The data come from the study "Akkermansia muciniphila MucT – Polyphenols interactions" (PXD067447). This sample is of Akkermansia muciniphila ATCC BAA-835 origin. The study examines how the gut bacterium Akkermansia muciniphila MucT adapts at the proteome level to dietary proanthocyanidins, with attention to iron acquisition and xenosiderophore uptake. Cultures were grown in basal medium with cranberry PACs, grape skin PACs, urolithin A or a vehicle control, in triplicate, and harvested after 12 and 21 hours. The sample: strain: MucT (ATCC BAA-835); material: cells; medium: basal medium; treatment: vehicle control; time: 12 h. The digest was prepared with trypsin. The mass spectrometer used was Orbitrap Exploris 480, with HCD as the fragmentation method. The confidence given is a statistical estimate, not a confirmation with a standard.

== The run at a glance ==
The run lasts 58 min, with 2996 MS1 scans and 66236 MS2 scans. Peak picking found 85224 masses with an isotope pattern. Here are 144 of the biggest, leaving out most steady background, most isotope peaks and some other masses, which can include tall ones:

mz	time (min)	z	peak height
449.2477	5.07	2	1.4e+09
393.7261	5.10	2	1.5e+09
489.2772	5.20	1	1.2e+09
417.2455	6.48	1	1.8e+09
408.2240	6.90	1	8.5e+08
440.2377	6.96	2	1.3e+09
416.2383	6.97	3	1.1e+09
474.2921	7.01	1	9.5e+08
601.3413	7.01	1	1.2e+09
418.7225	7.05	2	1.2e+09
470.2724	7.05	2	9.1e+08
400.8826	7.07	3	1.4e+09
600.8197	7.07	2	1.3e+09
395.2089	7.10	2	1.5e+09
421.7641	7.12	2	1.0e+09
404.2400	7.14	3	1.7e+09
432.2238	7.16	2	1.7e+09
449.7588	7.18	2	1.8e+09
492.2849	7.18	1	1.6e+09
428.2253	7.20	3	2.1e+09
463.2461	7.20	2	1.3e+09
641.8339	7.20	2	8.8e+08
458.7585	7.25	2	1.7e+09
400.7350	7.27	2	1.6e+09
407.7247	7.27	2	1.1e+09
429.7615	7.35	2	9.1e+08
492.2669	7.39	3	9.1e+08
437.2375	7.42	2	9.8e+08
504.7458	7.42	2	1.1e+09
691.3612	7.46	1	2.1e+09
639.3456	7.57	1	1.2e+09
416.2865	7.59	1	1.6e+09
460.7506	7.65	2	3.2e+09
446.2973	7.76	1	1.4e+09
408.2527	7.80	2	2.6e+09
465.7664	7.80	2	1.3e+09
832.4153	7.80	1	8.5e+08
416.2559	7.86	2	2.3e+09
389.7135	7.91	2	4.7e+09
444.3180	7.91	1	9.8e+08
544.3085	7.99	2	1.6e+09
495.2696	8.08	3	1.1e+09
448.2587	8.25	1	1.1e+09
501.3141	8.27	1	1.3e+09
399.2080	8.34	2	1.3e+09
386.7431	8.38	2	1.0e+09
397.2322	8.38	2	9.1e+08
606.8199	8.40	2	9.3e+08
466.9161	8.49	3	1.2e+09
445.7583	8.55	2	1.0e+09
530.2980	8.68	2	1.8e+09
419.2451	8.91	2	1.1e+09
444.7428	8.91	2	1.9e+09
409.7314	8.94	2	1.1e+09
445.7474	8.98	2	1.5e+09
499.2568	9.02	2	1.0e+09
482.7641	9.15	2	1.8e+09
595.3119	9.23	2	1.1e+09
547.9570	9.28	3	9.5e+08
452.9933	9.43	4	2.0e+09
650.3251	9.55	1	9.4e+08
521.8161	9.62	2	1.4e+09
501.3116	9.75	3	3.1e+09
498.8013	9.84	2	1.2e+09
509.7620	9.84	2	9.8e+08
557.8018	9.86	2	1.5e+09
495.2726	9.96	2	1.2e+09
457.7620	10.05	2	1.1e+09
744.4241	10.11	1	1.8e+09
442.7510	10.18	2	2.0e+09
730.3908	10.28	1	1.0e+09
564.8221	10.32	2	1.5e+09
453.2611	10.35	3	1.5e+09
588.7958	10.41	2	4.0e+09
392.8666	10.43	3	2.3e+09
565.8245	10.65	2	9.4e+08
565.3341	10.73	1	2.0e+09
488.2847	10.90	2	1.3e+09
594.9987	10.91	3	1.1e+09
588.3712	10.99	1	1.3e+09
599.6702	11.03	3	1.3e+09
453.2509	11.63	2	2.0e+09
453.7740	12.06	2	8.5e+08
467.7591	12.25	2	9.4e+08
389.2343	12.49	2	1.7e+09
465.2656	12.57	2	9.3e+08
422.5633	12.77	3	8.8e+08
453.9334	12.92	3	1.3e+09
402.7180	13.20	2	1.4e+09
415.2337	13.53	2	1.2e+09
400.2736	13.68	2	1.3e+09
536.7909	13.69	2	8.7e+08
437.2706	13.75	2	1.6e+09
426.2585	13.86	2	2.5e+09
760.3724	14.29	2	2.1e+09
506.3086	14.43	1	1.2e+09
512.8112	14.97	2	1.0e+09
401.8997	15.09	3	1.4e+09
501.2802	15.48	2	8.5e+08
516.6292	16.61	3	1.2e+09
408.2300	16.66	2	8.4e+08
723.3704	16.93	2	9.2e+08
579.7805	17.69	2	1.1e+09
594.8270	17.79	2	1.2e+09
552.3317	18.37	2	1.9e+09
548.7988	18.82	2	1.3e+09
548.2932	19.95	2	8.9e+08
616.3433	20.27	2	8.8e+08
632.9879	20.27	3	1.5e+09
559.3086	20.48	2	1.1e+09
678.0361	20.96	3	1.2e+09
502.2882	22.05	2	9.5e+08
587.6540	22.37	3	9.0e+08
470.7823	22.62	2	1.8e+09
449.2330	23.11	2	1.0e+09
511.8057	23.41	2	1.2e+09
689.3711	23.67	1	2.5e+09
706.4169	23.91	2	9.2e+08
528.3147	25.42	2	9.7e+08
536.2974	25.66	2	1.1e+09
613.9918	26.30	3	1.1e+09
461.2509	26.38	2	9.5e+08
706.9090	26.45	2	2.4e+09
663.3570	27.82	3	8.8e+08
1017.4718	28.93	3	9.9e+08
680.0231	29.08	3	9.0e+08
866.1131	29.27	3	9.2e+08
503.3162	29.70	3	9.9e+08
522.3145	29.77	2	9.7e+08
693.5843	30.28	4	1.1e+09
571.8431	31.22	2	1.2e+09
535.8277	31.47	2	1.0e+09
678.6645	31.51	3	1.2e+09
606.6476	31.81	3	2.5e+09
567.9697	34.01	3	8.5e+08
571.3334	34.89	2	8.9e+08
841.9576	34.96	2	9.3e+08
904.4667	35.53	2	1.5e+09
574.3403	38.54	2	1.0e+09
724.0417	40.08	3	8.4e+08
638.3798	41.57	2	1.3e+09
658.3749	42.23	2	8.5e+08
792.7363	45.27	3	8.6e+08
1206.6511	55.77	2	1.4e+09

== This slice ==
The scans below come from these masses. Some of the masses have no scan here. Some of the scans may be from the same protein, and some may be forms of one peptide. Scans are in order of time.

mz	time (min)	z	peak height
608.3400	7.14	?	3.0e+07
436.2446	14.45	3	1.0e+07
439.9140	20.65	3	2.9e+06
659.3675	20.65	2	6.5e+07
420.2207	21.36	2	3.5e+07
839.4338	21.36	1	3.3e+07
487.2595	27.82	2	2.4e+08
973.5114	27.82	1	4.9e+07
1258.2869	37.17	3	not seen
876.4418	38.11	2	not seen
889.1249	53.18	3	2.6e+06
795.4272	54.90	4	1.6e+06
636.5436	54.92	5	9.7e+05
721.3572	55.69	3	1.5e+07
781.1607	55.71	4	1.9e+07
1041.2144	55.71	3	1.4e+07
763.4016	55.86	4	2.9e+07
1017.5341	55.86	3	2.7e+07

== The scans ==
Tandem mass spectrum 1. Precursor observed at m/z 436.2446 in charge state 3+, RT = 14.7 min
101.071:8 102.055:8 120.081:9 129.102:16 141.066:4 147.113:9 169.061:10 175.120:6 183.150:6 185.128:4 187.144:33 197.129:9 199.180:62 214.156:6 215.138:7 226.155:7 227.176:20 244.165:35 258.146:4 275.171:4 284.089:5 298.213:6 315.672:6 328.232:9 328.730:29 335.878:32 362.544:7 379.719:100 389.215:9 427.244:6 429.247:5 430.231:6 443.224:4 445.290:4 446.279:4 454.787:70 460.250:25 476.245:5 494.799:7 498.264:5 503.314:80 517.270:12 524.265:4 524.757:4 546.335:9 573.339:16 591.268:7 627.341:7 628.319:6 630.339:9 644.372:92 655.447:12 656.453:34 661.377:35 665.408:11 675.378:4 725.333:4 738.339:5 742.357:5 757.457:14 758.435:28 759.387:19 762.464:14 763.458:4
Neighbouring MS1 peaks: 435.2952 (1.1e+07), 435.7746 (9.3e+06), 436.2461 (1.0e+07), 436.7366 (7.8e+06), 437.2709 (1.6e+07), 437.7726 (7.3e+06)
Fragment matches: 147.113 -> y1 +K | 244.165 -> y2 +P | 429.247 -> y4 +AN | 454.787 -> y8 2+ | 503.314 -> y9 2+ +P | 335.878 -> y9 3+ | 129.102 -> y1-H2O | 226.155 -> y2-H2O | 494.799 -> y9-NH3 2+ | 169.061 -> b2-H2O | 284.089 -> b3-H2O | 102.055 -> a1 | 665.408 -> internal-PRLIAN
Top hit: EGDPPRLIANPK (highly likely)
Source protein: UDP-glucose 4-epimerase (Amuc_1125, B2UR66)
Likely interfering peptide: IIAIANQK, charge 2, m/z 435.77; its peaks: 227.176 -> b2 | 275.171 -> y2 | 298.213 -> b3 | 389.215 -> y3 | 460.250 -> y4 | 573.339 -> y5 | 644.372 -> y6 | 757.457 -> y7

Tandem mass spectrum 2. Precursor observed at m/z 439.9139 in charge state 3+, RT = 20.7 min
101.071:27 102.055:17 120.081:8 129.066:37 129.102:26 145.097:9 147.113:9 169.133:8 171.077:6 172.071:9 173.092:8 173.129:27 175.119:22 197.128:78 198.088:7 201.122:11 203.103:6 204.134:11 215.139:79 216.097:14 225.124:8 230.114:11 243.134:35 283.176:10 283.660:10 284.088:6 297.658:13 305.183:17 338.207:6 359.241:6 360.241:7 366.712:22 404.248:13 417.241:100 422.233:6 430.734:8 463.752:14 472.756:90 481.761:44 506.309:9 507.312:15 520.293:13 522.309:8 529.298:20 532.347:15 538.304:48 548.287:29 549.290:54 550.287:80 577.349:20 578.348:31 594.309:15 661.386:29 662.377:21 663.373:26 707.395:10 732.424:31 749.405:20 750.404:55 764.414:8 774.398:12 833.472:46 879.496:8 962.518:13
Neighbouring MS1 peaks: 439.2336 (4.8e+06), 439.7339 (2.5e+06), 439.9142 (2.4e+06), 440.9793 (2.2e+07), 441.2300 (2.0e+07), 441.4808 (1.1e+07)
Fragment matches: 147.113 -> y1 +K | 204.134 -> y2 +G | 305.183 -> y3 +T | 404.248 -> y4 +V | 532.347 -> y5 +K | 661.386 -> y6 +E | 732.424 -> y7 +A | 366.712 -> y7 2+ | 833.472 -> y8 +T | 417.241 -> y8 2+ | 962.518 -> y9 +E | 481.761 -> y9 2+ | 538.304 -> y10 2+ +L | 243.134 -> b2 +EI | 129.102 -> y1-H2O | 472.756 -> y9-H2O 2+ | 529.298 -> y10-H2O 2+ | 225.124 -> b2-H2O | 338.207 -> b3-H2O | 549.290 -> b10-NH3 2+ | 102.055 -> a1 | 215.139 -> a2 | 145.097 -> internal-TA-CO | 173.092 -> internal-TA | 173.129 -> internal-VT-CO | 201.122 -> internal-VT
Top hit: EILETAEKVTGK (almost certain)
Source protein: UDP-glucose 4-epimerase (Amuc_1125, B2UR66)

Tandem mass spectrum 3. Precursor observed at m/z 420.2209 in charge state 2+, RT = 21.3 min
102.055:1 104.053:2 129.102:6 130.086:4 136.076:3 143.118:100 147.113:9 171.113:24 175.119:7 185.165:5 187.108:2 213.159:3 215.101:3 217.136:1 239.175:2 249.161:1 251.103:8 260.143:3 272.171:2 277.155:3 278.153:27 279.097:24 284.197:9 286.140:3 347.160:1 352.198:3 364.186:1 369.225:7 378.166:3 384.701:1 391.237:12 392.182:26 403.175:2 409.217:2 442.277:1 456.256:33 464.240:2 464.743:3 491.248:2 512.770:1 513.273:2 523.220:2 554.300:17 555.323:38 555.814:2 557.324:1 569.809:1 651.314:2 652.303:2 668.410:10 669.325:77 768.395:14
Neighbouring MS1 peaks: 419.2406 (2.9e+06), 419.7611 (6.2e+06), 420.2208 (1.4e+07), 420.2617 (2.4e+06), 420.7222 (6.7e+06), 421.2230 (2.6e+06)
Fragment matches: 147.113 -> y1 +K | 278.153 -> y2 +M | 391.237 -> y3 +L | 554.300 -> y4 +Y | 669.325 -> y5 +D | 768.395 -> y6 +V | 384.701 -> y6 2+ | 171.113 -> b2 +AV | 286.140 -> b3 +D | 129.102 -> y1-H2O | 130.086 -> y1-NH3 | 260.143 -> y2-H2O | 651.314 -> y5-H2O | 652.303 -> y5-NH3 | 143.118 -> a2 | 187.108 -> internal-VD-CO | 215.101 -> internal-VD | 249.161 -> internal-YL-CO | 251.103 -> internal-DY-CO | 277.155 -> internal-YL | 279.097 -> internal-DY | 378.166 -> internal-VDY | 392.182 -> internal-DYL | 491.248 -> internal-VDYL | 523.220 -> internal-DYLM | 104.053 -> imm M | 136.076 -> imm Y
Top hit: AVDYLMK (almost certain)
Source protein: UDP-glucose 4-epimerase (Amuc_1125, B2UR66)
Likely interfering peptide: GLIVSPPR, charge 2, m/z 419.76; its peaks: 175.119 -> y1 | 272.171 -> y2 | 284.197 -> b3 | 369.225 -> y3 | 456.256 -> y4 | 555.323 -> y5 | 668.410 -> y6

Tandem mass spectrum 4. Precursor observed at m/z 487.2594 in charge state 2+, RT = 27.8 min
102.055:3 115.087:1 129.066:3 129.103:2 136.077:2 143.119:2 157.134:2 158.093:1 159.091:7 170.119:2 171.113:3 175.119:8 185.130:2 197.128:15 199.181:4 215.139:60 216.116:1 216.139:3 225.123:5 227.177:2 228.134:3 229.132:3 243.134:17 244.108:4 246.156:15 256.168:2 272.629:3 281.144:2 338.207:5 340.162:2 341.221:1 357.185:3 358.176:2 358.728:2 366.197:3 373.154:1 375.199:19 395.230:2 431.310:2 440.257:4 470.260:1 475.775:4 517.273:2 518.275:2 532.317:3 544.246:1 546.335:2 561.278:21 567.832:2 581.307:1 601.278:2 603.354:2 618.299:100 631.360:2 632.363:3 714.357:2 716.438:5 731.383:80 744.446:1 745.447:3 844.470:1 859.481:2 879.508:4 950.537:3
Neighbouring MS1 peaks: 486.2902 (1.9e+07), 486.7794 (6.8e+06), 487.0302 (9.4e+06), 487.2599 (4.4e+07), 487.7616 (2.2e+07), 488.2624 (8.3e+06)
Fragment matches: 175.119 -> y1 +R | 246.156 -> y2 +A | 375.199 -> y3 +E | 561.278 -> y4 +W | 281.144 -> y4 2+ | 618.299 -> y5 +G | 731.383 -> y6 +L | 366.197 -> y6 2+ | 844.470 -> y7 +I | 243.134 -> b2 +EI | 158.093 -> y1-NH3 | 229.132 -> y2-NH3 | 357.185 -> y3-H2O | 358.176 -> y3-NH3 | 544.246 -> y4-NH3 | 272.629 -> y4-NH3 2+ | 601.278 -> y5-NH3 | 714.357 -> y6-NH3 | 225.123 -> b2-H2O | 338.207 -> b3-H2O | 395.230 -> b4-H2O | 581.307 -> b5-H2O | 102.055 -> a1 | 215.139 -> a2 | 143.119 -> internal-LG-CO | 171.113 -> internal-LG | 199.181 -> internal-IL-CO | 227.177 -> internal-IL | 244.108 -> internal-GW | 373.154 -> internal-GWE | 159.091 -> imm W
Top hit: EILGWEAR (almost certain)
Source protein: UDP-glucose 4-epimerase (Amuc_1125, B2UR66)

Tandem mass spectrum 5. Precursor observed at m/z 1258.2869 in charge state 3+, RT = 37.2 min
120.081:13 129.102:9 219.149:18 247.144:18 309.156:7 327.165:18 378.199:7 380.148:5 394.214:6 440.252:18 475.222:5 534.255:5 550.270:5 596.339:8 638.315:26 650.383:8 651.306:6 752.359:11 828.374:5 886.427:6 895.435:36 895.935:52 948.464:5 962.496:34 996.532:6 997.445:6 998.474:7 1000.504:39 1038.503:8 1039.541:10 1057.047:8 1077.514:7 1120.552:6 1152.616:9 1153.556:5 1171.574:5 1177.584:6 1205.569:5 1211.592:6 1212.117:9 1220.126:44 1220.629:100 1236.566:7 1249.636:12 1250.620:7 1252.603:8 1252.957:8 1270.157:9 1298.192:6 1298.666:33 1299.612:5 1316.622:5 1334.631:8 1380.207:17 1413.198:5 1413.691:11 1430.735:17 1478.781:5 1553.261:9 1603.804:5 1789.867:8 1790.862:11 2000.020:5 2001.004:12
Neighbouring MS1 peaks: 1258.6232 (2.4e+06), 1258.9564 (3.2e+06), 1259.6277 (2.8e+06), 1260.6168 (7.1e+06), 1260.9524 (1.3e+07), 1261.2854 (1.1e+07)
Fragment matches: 378.199 -> y4 | 638.315 -> y6 +PY | 752.359 -> y7 +N | 962.496 -> y9 +PI | 1077.514 -> y10 +D | 1789.867 -> y16 | 895.435 -> y16 2+ | 1000.504 -> y18 2+ +PI | 1057.047 -> y19 2+ +I | 1220.126 -> y22 2+ +PTQ | 247.144 -> b2 +FV | 394.214 -> b3 +F | 129.102 -> y1-H2O | 886.427 -> y16-H2O 2+ | 550.270 -> b5-H2O | 997.445 -> b9-H2O | 219.149 -> a2 | 1252.603 -> prec-NH3 3+ | 309.156 -> internal-PTQ-H2O | 327.165 -> internal-PTQ | 440.252 -> internal-PTQI | 120.081 -> imm F | 895.935 -> y16 2+ 13C | 1220.629 -> y22 2+ 13C | 1790.862 -> y16 13C
Top hit: FVFSSTC(pam)ATYGVPTQIPIPETEKQDPINPYGSSK (less likely)
Source protein: UDP-glucose 4-epimerase (Amuc_1125, B2UR66), if the peptide is right

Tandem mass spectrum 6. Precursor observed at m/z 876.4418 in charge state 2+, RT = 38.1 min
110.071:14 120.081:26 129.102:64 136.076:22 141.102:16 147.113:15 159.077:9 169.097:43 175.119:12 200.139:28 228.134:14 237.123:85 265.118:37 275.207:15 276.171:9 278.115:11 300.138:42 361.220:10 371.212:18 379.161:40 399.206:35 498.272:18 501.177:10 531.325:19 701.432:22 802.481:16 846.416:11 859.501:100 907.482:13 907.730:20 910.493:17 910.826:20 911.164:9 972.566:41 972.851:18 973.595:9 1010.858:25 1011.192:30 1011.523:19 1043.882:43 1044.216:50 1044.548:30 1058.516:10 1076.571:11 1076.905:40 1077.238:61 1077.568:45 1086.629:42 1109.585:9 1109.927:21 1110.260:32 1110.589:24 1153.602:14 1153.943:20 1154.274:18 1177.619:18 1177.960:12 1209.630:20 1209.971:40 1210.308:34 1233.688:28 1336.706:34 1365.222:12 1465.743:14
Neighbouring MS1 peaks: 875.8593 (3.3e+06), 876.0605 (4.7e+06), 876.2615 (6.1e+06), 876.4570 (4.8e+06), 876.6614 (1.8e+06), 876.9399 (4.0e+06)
Fragment matches: 175.119 -> y1 +R | 361.220 -> y3 +SV | 531.325 -> y5 +GL | 701.432 -> y7 +GL | 802.481 -> y8 +T | 859.501 -> y9 +G | 1086.629 -> y11 +NL | 1233.688 -> y12 +F | 1336.706 -> y13 +C | 1465.743 -> y14 +E | 501.177 -> b6-H2O | 228.134 -> internal-GLG | 120.081 -> imm F
Top hit: GGATECFNLGTGLGLSVR (almost certain)
Source protein: UDP-glucose 4-epimerase (Amuc_1125, B2UR66)

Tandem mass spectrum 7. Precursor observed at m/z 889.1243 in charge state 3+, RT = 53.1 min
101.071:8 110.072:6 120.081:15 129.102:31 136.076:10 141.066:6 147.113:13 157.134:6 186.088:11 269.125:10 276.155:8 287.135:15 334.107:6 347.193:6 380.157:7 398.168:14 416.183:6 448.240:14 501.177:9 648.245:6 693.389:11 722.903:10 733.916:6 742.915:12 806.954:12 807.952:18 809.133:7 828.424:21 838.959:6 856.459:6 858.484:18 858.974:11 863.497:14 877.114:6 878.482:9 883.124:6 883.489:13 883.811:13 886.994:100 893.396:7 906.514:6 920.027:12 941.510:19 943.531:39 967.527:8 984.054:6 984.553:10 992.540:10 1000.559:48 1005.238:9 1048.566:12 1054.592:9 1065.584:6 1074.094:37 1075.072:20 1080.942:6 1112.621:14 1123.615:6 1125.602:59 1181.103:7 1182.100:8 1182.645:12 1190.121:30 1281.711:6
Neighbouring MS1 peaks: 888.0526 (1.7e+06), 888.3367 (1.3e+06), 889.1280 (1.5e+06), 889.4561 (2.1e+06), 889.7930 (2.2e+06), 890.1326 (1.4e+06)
Fragment matches: 147.113 -> y1 +K | 276.155 -> y2 +E | 347.193 -> y3 +A | 448.240 -> y4 +T | 722.903 -> y13 2+ | 807.952 -> y15 2+ +GL | 858.484 -> y16 2+ +T | 886.994 -> y17 2+ +G | 943.531 -> y18 2+ +L | 1000.559 -> y19 2+ +N | 1074.094 -> y20 2+ +F | 1125.602 -> y21 2+ +C | 1190.121 -> y22 2+ +E | 186.088 -> b3 +GGA | 287.135 -> b4 +T | 416.183 -> b5 +E | 893.396 -> b9 | 129.102 -> y1-H2O | 878.482 -> y17-NH3 2+ | 1065.584 -> y20-NH3 2+ | 1181.103 -> y22-H2O 2+ | 269.125 -> b4-H2O | 398.168 -> b5-H2O | 501.177 -> b6-H2O | 648.245 -> b7-H2O | 883.124 -> prec-H2O 3+ | 334.107 -> internal-TEC | 120.081 -> imm F
Top hit: GGATECFNLGTGLGLSVREILETAEK (almost certain)
Source protein: UDP-glucose 4-epimerase (Amuc_1125, B2UR66)

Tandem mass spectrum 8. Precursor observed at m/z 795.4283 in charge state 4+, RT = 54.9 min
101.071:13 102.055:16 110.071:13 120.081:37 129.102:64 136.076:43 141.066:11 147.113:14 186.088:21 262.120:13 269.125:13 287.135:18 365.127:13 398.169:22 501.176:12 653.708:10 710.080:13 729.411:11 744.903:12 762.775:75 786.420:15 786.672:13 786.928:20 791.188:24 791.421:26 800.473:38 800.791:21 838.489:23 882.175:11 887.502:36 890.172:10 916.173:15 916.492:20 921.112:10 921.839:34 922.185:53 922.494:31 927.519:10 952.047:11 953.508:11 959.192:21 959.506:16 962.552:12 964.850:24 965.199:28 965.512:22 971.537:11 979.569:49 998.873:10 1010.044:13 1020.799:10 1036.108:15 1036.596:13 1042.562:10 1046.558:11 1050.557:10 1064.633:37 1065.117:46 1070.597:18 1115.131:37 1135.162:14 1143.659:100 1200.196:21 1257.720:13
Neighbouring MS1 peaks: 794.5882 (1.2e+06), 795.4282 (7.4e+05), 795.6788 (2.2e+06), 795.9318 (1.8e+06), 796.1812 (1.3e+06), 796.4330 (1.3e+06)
Against scan 7, the neutral mass is about 513.33 Da heavier. The peaks in common include scan 7's b3, b4 and y1. Moved by the same mass, divided by the ion's charge: that scan's y13 2+ to 979.569 (y18 2+ here), y15 2+ to 1064.633 (y20 2+ here), y16 2+ to 1115.131 (y21 2+ here), y17 2+ to 1143.659 (y22 2+ here), y18 2+ to 1200.196 (y23 2+ here).
Fragment matches: 147.113 -> y1 +K | 979.569 -> y18 2+ | 1036.108 -> y19 2+ +L | 1064.633 -> y20 2+ +G | 710.080 -> y20 3+ | 1115.131 -> y21 2+ +T | 1143.659 -> y22 2+ +G | 762.775 -> y22 3+ | 1200.196 -> y23 2+ +L | 800.473 -> y23 3+ | 838.489 -> y24 3+ +N | 887.502 -> y25 3+ +F | 921.839 -> y26 3+ +C | 964.850 -> y27 3+ +E | 186.088 -> b3 +GGA | 287.135 -> b4 +T | 129.102 -> y1-H2O | 269.125 -> b4-H2O | 398.169 -> b5-H2O | 501.176 -> b6-H2O | 262.120 -> internal-FN | 365.127 -> internal-CFN | 102.055 -> imm E | 120.081 -> imm F
Top hit: GGATECFNLGTGLGLSVREILETAEKVTGKK (highly likely)
Source protein: UDP-glucose 4-epimerase (Amuc_1125, B2UR66)

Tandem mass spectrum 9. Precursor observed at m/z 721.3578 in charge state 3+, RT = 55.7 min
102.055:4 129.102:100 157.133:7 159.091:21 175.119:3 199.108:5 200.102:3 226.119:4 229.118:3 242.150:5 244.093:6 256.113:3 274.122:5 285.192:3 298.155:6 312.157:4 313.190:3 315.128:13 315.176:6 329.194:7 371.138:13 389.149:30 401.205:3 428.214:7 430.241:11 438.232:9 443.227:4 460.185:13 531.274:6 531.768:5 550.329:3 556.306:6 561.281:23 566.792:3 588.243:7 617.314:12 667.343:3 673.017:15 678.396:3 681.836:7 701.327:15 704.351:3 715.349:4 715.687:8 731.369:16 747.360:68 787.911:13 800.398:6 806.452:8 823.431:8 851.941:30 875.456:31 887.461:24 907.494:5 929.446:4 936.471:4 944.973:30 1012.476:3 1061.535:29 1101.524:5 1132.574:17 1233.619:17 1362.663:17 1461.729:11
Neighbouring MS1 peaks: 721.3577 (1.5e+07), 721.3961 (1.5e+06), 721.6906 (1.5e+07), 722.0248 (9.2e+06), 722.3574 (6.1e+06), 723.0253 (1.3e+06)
Fragment matches: 175.119 -> y1 +R | 329.194 -> y3 +GP | 430.241 -> y4 +T | 561.281 -> y5 +M | 747.360 -> y6 +W | 875.456 -> y7 +K | 438.232 -> y7 2+ | 1061.535 -> y8 +W | 531.274 -> y8 2+ | 1132.574 -> y9 +A | 566.792 -> y9 2+ | 1233.619 -> y10 +T | 617.314 -> y10 2+ | 1362.663 -> y11 +E | 681.836 -> y11 2+ | 1461.729 -> y12 +V | 731.369 -> y12 2+ | 787.911 -> y13 2+ +I | 823.431 -> y14 2+ +A | 851.941 -> y15 2+ +G | 887.461 -> y16 2+ +A | 944.973 -> y17 2+ +D | 274.122 -> b2 +CK(ac) | 389.149 -> b3 +D | 460.185 -> b4 +A | 588.243 -> b6 +GA | 701.327 -> b7 +I | 800.398 -> b8 +V | 929.446 -> b9 +E | 1101.524 -> b11 +TA | 256.113 -> b2-H2O | 371.138 -> b3-H2O | 1012.476 -> b10-H2O | 715.349 -> prec-H2O 3+ | 715.687 -> prec-NH3 3+ | 200.102 -> internal-AGA | 229.118 -> internal-VE | 242.150 -> internal-GAI | 244.093 -> internal-DAG | 313.190 -> internal-AGAI | 315.128 -> internal-DAGA | 102.055 -> imm E | 159.091 -> imm W
Top hit: CK(ac)DAGAIVETAWKWMTGPR (more likely than not) or (ac)-CKDAGAIVETAWKWMTGPR (less likely)
Source protein: UDP-glucose 4-epimerase (Amuc_1125, B2UR66)
Likely interfering peptide: AIDTLKLEGDEATGAQIVYR, charge 3, m/z 721.72; its peaks: 401.205 -> b4 | 678.396 -> y5 | 806.452 -> y7 | 907.494 -> y8

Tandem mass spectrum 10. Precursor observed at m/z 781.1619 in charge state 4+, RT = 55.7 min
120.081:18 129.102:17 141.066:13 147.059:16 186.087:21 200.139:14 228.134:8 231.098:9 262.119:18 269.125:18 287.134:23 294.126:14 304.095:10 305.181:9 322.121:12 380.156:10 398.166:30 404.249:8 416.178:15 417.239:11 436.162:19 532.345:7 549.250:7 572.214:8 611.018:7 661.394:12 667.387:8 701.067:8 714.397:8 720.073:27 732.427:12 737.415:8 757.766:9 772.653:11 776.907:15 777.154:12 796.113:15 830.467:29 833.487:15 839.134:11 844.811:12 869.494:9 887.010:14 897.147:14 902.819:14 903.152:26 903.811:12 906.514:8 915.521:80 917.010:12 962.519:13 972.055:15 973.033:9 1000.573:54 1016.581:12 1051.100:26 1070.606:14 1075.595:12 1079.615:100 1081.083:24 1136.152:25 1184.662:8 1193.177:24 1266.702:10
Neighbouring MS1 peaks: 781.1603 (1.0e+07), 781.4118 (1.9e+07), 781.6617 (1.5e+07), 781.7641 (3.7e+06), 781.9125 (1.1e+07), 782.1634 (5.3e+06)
Compared with scan 8, the neutral mass is about 57.07 Da lighter. The peaks in common include scan 8's b3 and b4. Shifted by that mass, divided by the ion's charge: scan 8's y26 3+ to 902.819 (y25 3+ here).
Fragment matches: 305.181 -> y3 +TGK | 404.249 -> y4 +V | 532.345 -> y5 +K | 661.394 -> y6 +E | 732.427 -> y7 +A | 417.239 -> y8 2+ +T | 962.519 -> y9 +E | 1075.595 -> y10 +L | 737.415 -> y13 2+ +REI | 830.467 -> y15 2+ +SV | 887.010 -> y16 2+ +L | 915.521 -> y17 2+ +G | 972.055 -> y18 2+ +L | 1000.573 -> y19 2+ +G | 667.387 -> y19 3+ | 1051.100 -> y20 2+ +T | 701.067 -> y20 3+ | 1079.615 -> y21 2+ +G | 720.073 -> y21 3+ | 1136.152 -> y22 2+ +L | 757.766 -> y22 3+ | 1193.177 -> y23 2+ +N | 1266.702 -> y24 2+ +F | 844.811 -> y24 3+ | 902.819 -> y25 3+ +C(pam) | 186.087 -> b3 +GGA | 287.134 -> b4 +T | 416.178 -> b5 +E | 129.102 -> y1-H2O | 906.514 -> y17-H2O 2+ | 1070.606 -> y21-H2O 2+ | 1184.662 -> y23-NH3 2+ | 269.125 -> b4-H2O | 398.166 -> b5-H2O | 572.214 -> b6-H2O | 776.907 -> prec-NH3 4+ | 200.139 -> internal-NL-CO | 228.134 -> internal-NL | 231.098 -> internal-TE | 262.119 -> internal-FN | 294.126 -> internal-C(pam)F-CO | 304.095 -> internal-EC(pam) | 322.121 -> internal-C(pam)F | 436.162 -> internal-C(pam)FN | 549.250 -> internal-C(pam)FNL | 120.081 -> imm F | 777.154 -> prec-NH3 4+ 13C | 903.152 -> y25 3+ 13C
Top hit: GGATEC(pam)FNLGTGLGLSVREILETAEKVTGK (highly likely)
Source protein: UDP-glucose 4-epimerase (Amuc_1125, B2UR66)

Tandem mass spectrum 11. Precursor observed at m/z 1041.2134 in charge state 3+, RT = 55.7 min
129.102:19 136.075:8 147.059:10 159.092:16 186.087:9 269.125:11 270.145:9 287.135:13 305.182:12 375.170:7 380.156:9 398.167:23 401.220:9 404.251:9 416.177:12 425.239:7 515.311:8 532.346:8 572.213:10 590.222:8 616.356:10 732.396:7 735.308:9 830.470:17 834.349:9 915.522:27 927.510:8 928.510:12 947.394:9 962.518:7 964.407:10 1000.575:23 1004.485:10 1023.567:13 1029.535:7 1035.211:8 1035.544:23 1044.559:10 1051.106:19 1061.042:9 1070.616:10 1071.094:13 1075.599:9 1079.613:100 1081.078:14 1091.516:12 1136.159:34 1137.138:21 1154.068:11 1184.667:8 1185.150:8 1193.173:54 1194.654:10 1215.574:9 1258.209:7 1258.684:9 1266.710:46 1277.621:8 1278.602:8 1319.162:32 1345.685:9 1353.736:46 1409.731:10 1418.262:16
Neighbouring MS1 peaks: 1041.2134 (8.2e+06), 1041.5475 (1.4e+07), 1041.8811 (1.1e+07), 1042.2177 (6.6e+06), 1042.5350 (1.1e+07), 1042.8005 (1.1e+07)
The same neutral mass as scan 10, in a different charge state and at about the same time. Recurring here: that scan's y15 2+, y17 2+, y19 2+, y20 2+, y21 2+, y22 2+, y23 2+ and y24 2+.
Fragment matches: 305.182 -> y3 +TGK | 404.251 -> y4 +V | 532.346 -> y5 +K | 962.518 -> y9 | 1075.599 -> y10 +L | 830.470 -> y15 2+ | 915.522 -> y17 2+ +GL | 1000.575 -> y19 2+ +GL | 1051.106 -> y20 2+ +T | 1079.613 -> y21 2+ +G | 1136.159 -> y22 2+ +L | 1193.173 -> y23 2+ +N | 1266.710 -> y24 2+ +F | 1353.736 -> y25 2+ +C(pam) | 1418.262 -> y26 2+ +E | 186.087 -> b3 +GGA | 287.135 -> b4 +T | 416.177 -> b5 +E | 590.222 -> b6 +C(pam) | 964.407 -> b9 +FNL | 129.102 -> y1-H2O | 1070.616 -> y21-H2O 2+ | 1071.094 -> y21-NH3 2+ | 1184.667 -> y23-NH3 2+ | 1258.209 -> y24-NH3 2+ | 1409.731 -> y26-NH3 2+ | 269.125 -> b4-H2O | 398.167 -> b5-H2O | 572.213 -> b6-H2O | 947.394 -> b9-NH3 | 1035.211 -> prec-H2O 3+ | 1035.544 -> prec-NH3 3+
Top hit: GGATEC(pam)FNLGTGLGLSVREILETAEKVTGK (highly likely)
Source protein: UDP-glucose 4-epimerase (Amuc_1125, B2UR66)

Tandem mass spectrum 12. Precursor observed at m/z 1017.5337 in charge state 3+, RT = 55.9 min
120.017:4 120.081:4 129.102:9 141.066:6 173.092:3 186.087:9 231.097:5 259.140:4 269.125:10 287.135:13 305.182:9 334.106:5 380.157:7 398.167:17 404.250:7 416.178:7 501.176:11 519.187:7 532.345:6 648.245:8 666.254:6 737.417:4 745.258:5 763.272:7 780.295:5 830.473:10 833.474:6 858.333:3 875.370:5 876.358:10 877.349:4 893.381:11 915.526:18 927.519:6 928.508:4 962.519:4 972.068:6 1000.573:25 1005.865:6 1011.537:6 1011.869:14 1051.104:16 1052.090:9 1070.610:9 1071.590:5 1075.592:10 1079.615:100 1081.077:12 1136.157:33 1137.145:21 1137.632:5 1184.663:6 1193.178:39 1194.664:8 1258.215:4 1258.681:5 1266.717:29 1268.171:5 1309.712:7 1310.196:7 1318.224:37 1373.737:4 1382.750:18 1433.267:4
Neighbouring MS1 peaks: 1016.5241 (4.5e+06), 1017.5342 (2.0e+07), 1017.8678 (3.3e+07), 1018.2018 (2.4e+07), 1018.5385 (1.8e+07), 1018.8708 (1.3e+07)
Compared with scan 11, the neutral mass is about 71.04 Da lighter. Recurring here: scan 11's y15 2+, y17 2+, y19 2+, y20 2+, y21 2+, y22 2+, y23 2+ and y24 2+. Shifted by that mass, divided by the ion's charge: that scan's b6 to 519.187, b9 to 893.381, y25 2+ to 1318.224, y26 2+ to 1382.750.
Fragment matches: 305.182 -> y3 +TGK | 404.250 -> y4 +V | 532.345 -> y5 +K | 833.474 -> y8 +TAE | 962.519 -> y9 +E | 1075.592 -> y10 +L | 737.417 -> y13 2+ +REI | 830.473 -> y15 2+ +SV | 915.526 -> y17 2+ +GL | 972.068 -> y18 2+ +L | 1000.573 -> y19 2+ +G | 1051.104 -> y20 2+ +T | 1079.615 -> y21 2+ +G | 1136.157 -> y22 2+ +L | 1193.178 -> y23 2+ +N | 1266.717 -> y24 2+ +F | 1318.224 -> y25 2+ +C | 1382.750 -> y26 2+ +E | 1433.267 -> y27 2+ +T | 186.087 -> b3 +GGA | 287.135 -> b4 +T | 416.178 -> b5 +E | 519.187 -> b6 +C | 666.254 -> b7 +F | 780.295 -> b8 +N | 893.381 -> b9 +L | 129.102 -> y1-H2O | 1070.610 -> y21-H2O 2+ | 1184.663 -> y23-NH3 2+ | 1258.215 -> y24-NH3 2+ | 1309.712 -> y25-NH3 2+ | 1373.737 -> y26-H2O 2+ | 269.125 -> b4-H2O | 398.167 -> b5-H2O | 501.176 -> b6-H2O | 648.245 -> b7-H2O | 763.272 -> b8-NH3 | 875.370 -> b9-H2O | 876.358 -> b9-NH3 | 259.140 -> a4 | 1011.537 -> prec-H2O 3+ | 1011.869 -> prec-NH3 3+ | 173.092 -> internal-AT | 231.097 -> internal-TE | 334.106 -> internal-TEC | 120.081 -> imm F
Top hit: GGATECFNLGTGLGLSVREILETAEKVTGK (almost certain)
Source protein: UDP-glucose 4-epimerase (Amuc_1125, B2UR66)

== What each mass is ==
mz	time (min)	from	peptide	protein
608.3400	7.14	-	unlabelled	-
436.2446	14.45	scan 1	EGDPPRLIANPK	UDP-glucose 4-epimerase (B2UR66)
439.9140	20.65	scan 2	EILETAEKVTGK	UDP-glucose 4-epimerase (B2UR66)
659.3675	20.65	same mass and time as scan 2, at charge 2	EILETAEKVTGK	UDP-glucose 4-epimerase (B2UR66)
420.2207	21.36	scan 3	AVDYLMK	UDP-glucose 4-epimerase (B2UR66)
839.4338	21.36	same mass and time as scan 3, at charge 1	AVDYLMK	UDP-glucose 4-epimerase (B2UR66)
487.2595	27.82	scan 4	EILGWEAR	UDP-glucose 4-epimerase (B2UR66)
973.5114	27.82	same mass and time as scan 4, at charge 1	EILGWEAR	UDP-glucose 4-epimerase (B2UR66)
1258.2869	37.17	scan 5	FVFSSTC(pam)ATYGVPTQIPIPETEKQDPINPYGSSK (only a guess)	UDP-glucose 4-epimerase (B2UR66), if the peptide is right
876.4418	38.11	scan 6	GGATECFNLGTGLGLSVR	UDP-glucose 4-epimerase (B2UR66)
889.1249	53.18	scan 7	GGATECFNLGTGLGLSVREILETAEK	UDP-glucose 4-epimerase (B2UR66)
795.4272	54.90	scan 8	GGATECFNLGTGLGLSVREILETAEKVTGKK	UDP-glucose 4-epimerase (B2UR66)
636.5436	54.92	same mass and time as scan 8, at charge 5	GGATECFNLGTGLGLSVREILETAEKVTGKK	UDP-glucose 4-epimerase (B2UR66)
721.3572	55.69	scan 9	CK(ac)DAGAIVETAWKWMTGPR (site uncertain)	UDP-glucose 4-epimerase (B2UR66)
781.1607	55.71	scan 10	GGATEC(pam)FNLGTGLGLSVREILETAEKVTGK	UDP-glucose 4-epimerase (B2UR66)
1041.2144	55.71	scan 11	GGATEC(pam)FNLGTGLGLSVREILETAEKVTGK	UDP-glucose 4-epimerase (B2UR66)
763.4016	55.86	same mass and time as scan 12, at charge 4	GGATECFNLGTGLGLSVREILETAEKVTGK	UDP-glucose 4-epimerase (B2UR66)
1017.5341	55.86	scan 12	GGATECFNLGTGLGLSVREILETAEKVTGK	UDP-glucose 4-epimerase (B2UR66)

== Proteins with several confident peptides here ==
- Scans 1, 2, 3, 4, 6, 7, 8, 9, 10, 11 and 12: 9 peptides of UDP-glucose 4-epimerase (Amuc_1125, B2UR66). These scans cover residues 237-274, 284-295 and 299-325 of its 329 residues. Scan 5 may belong here too.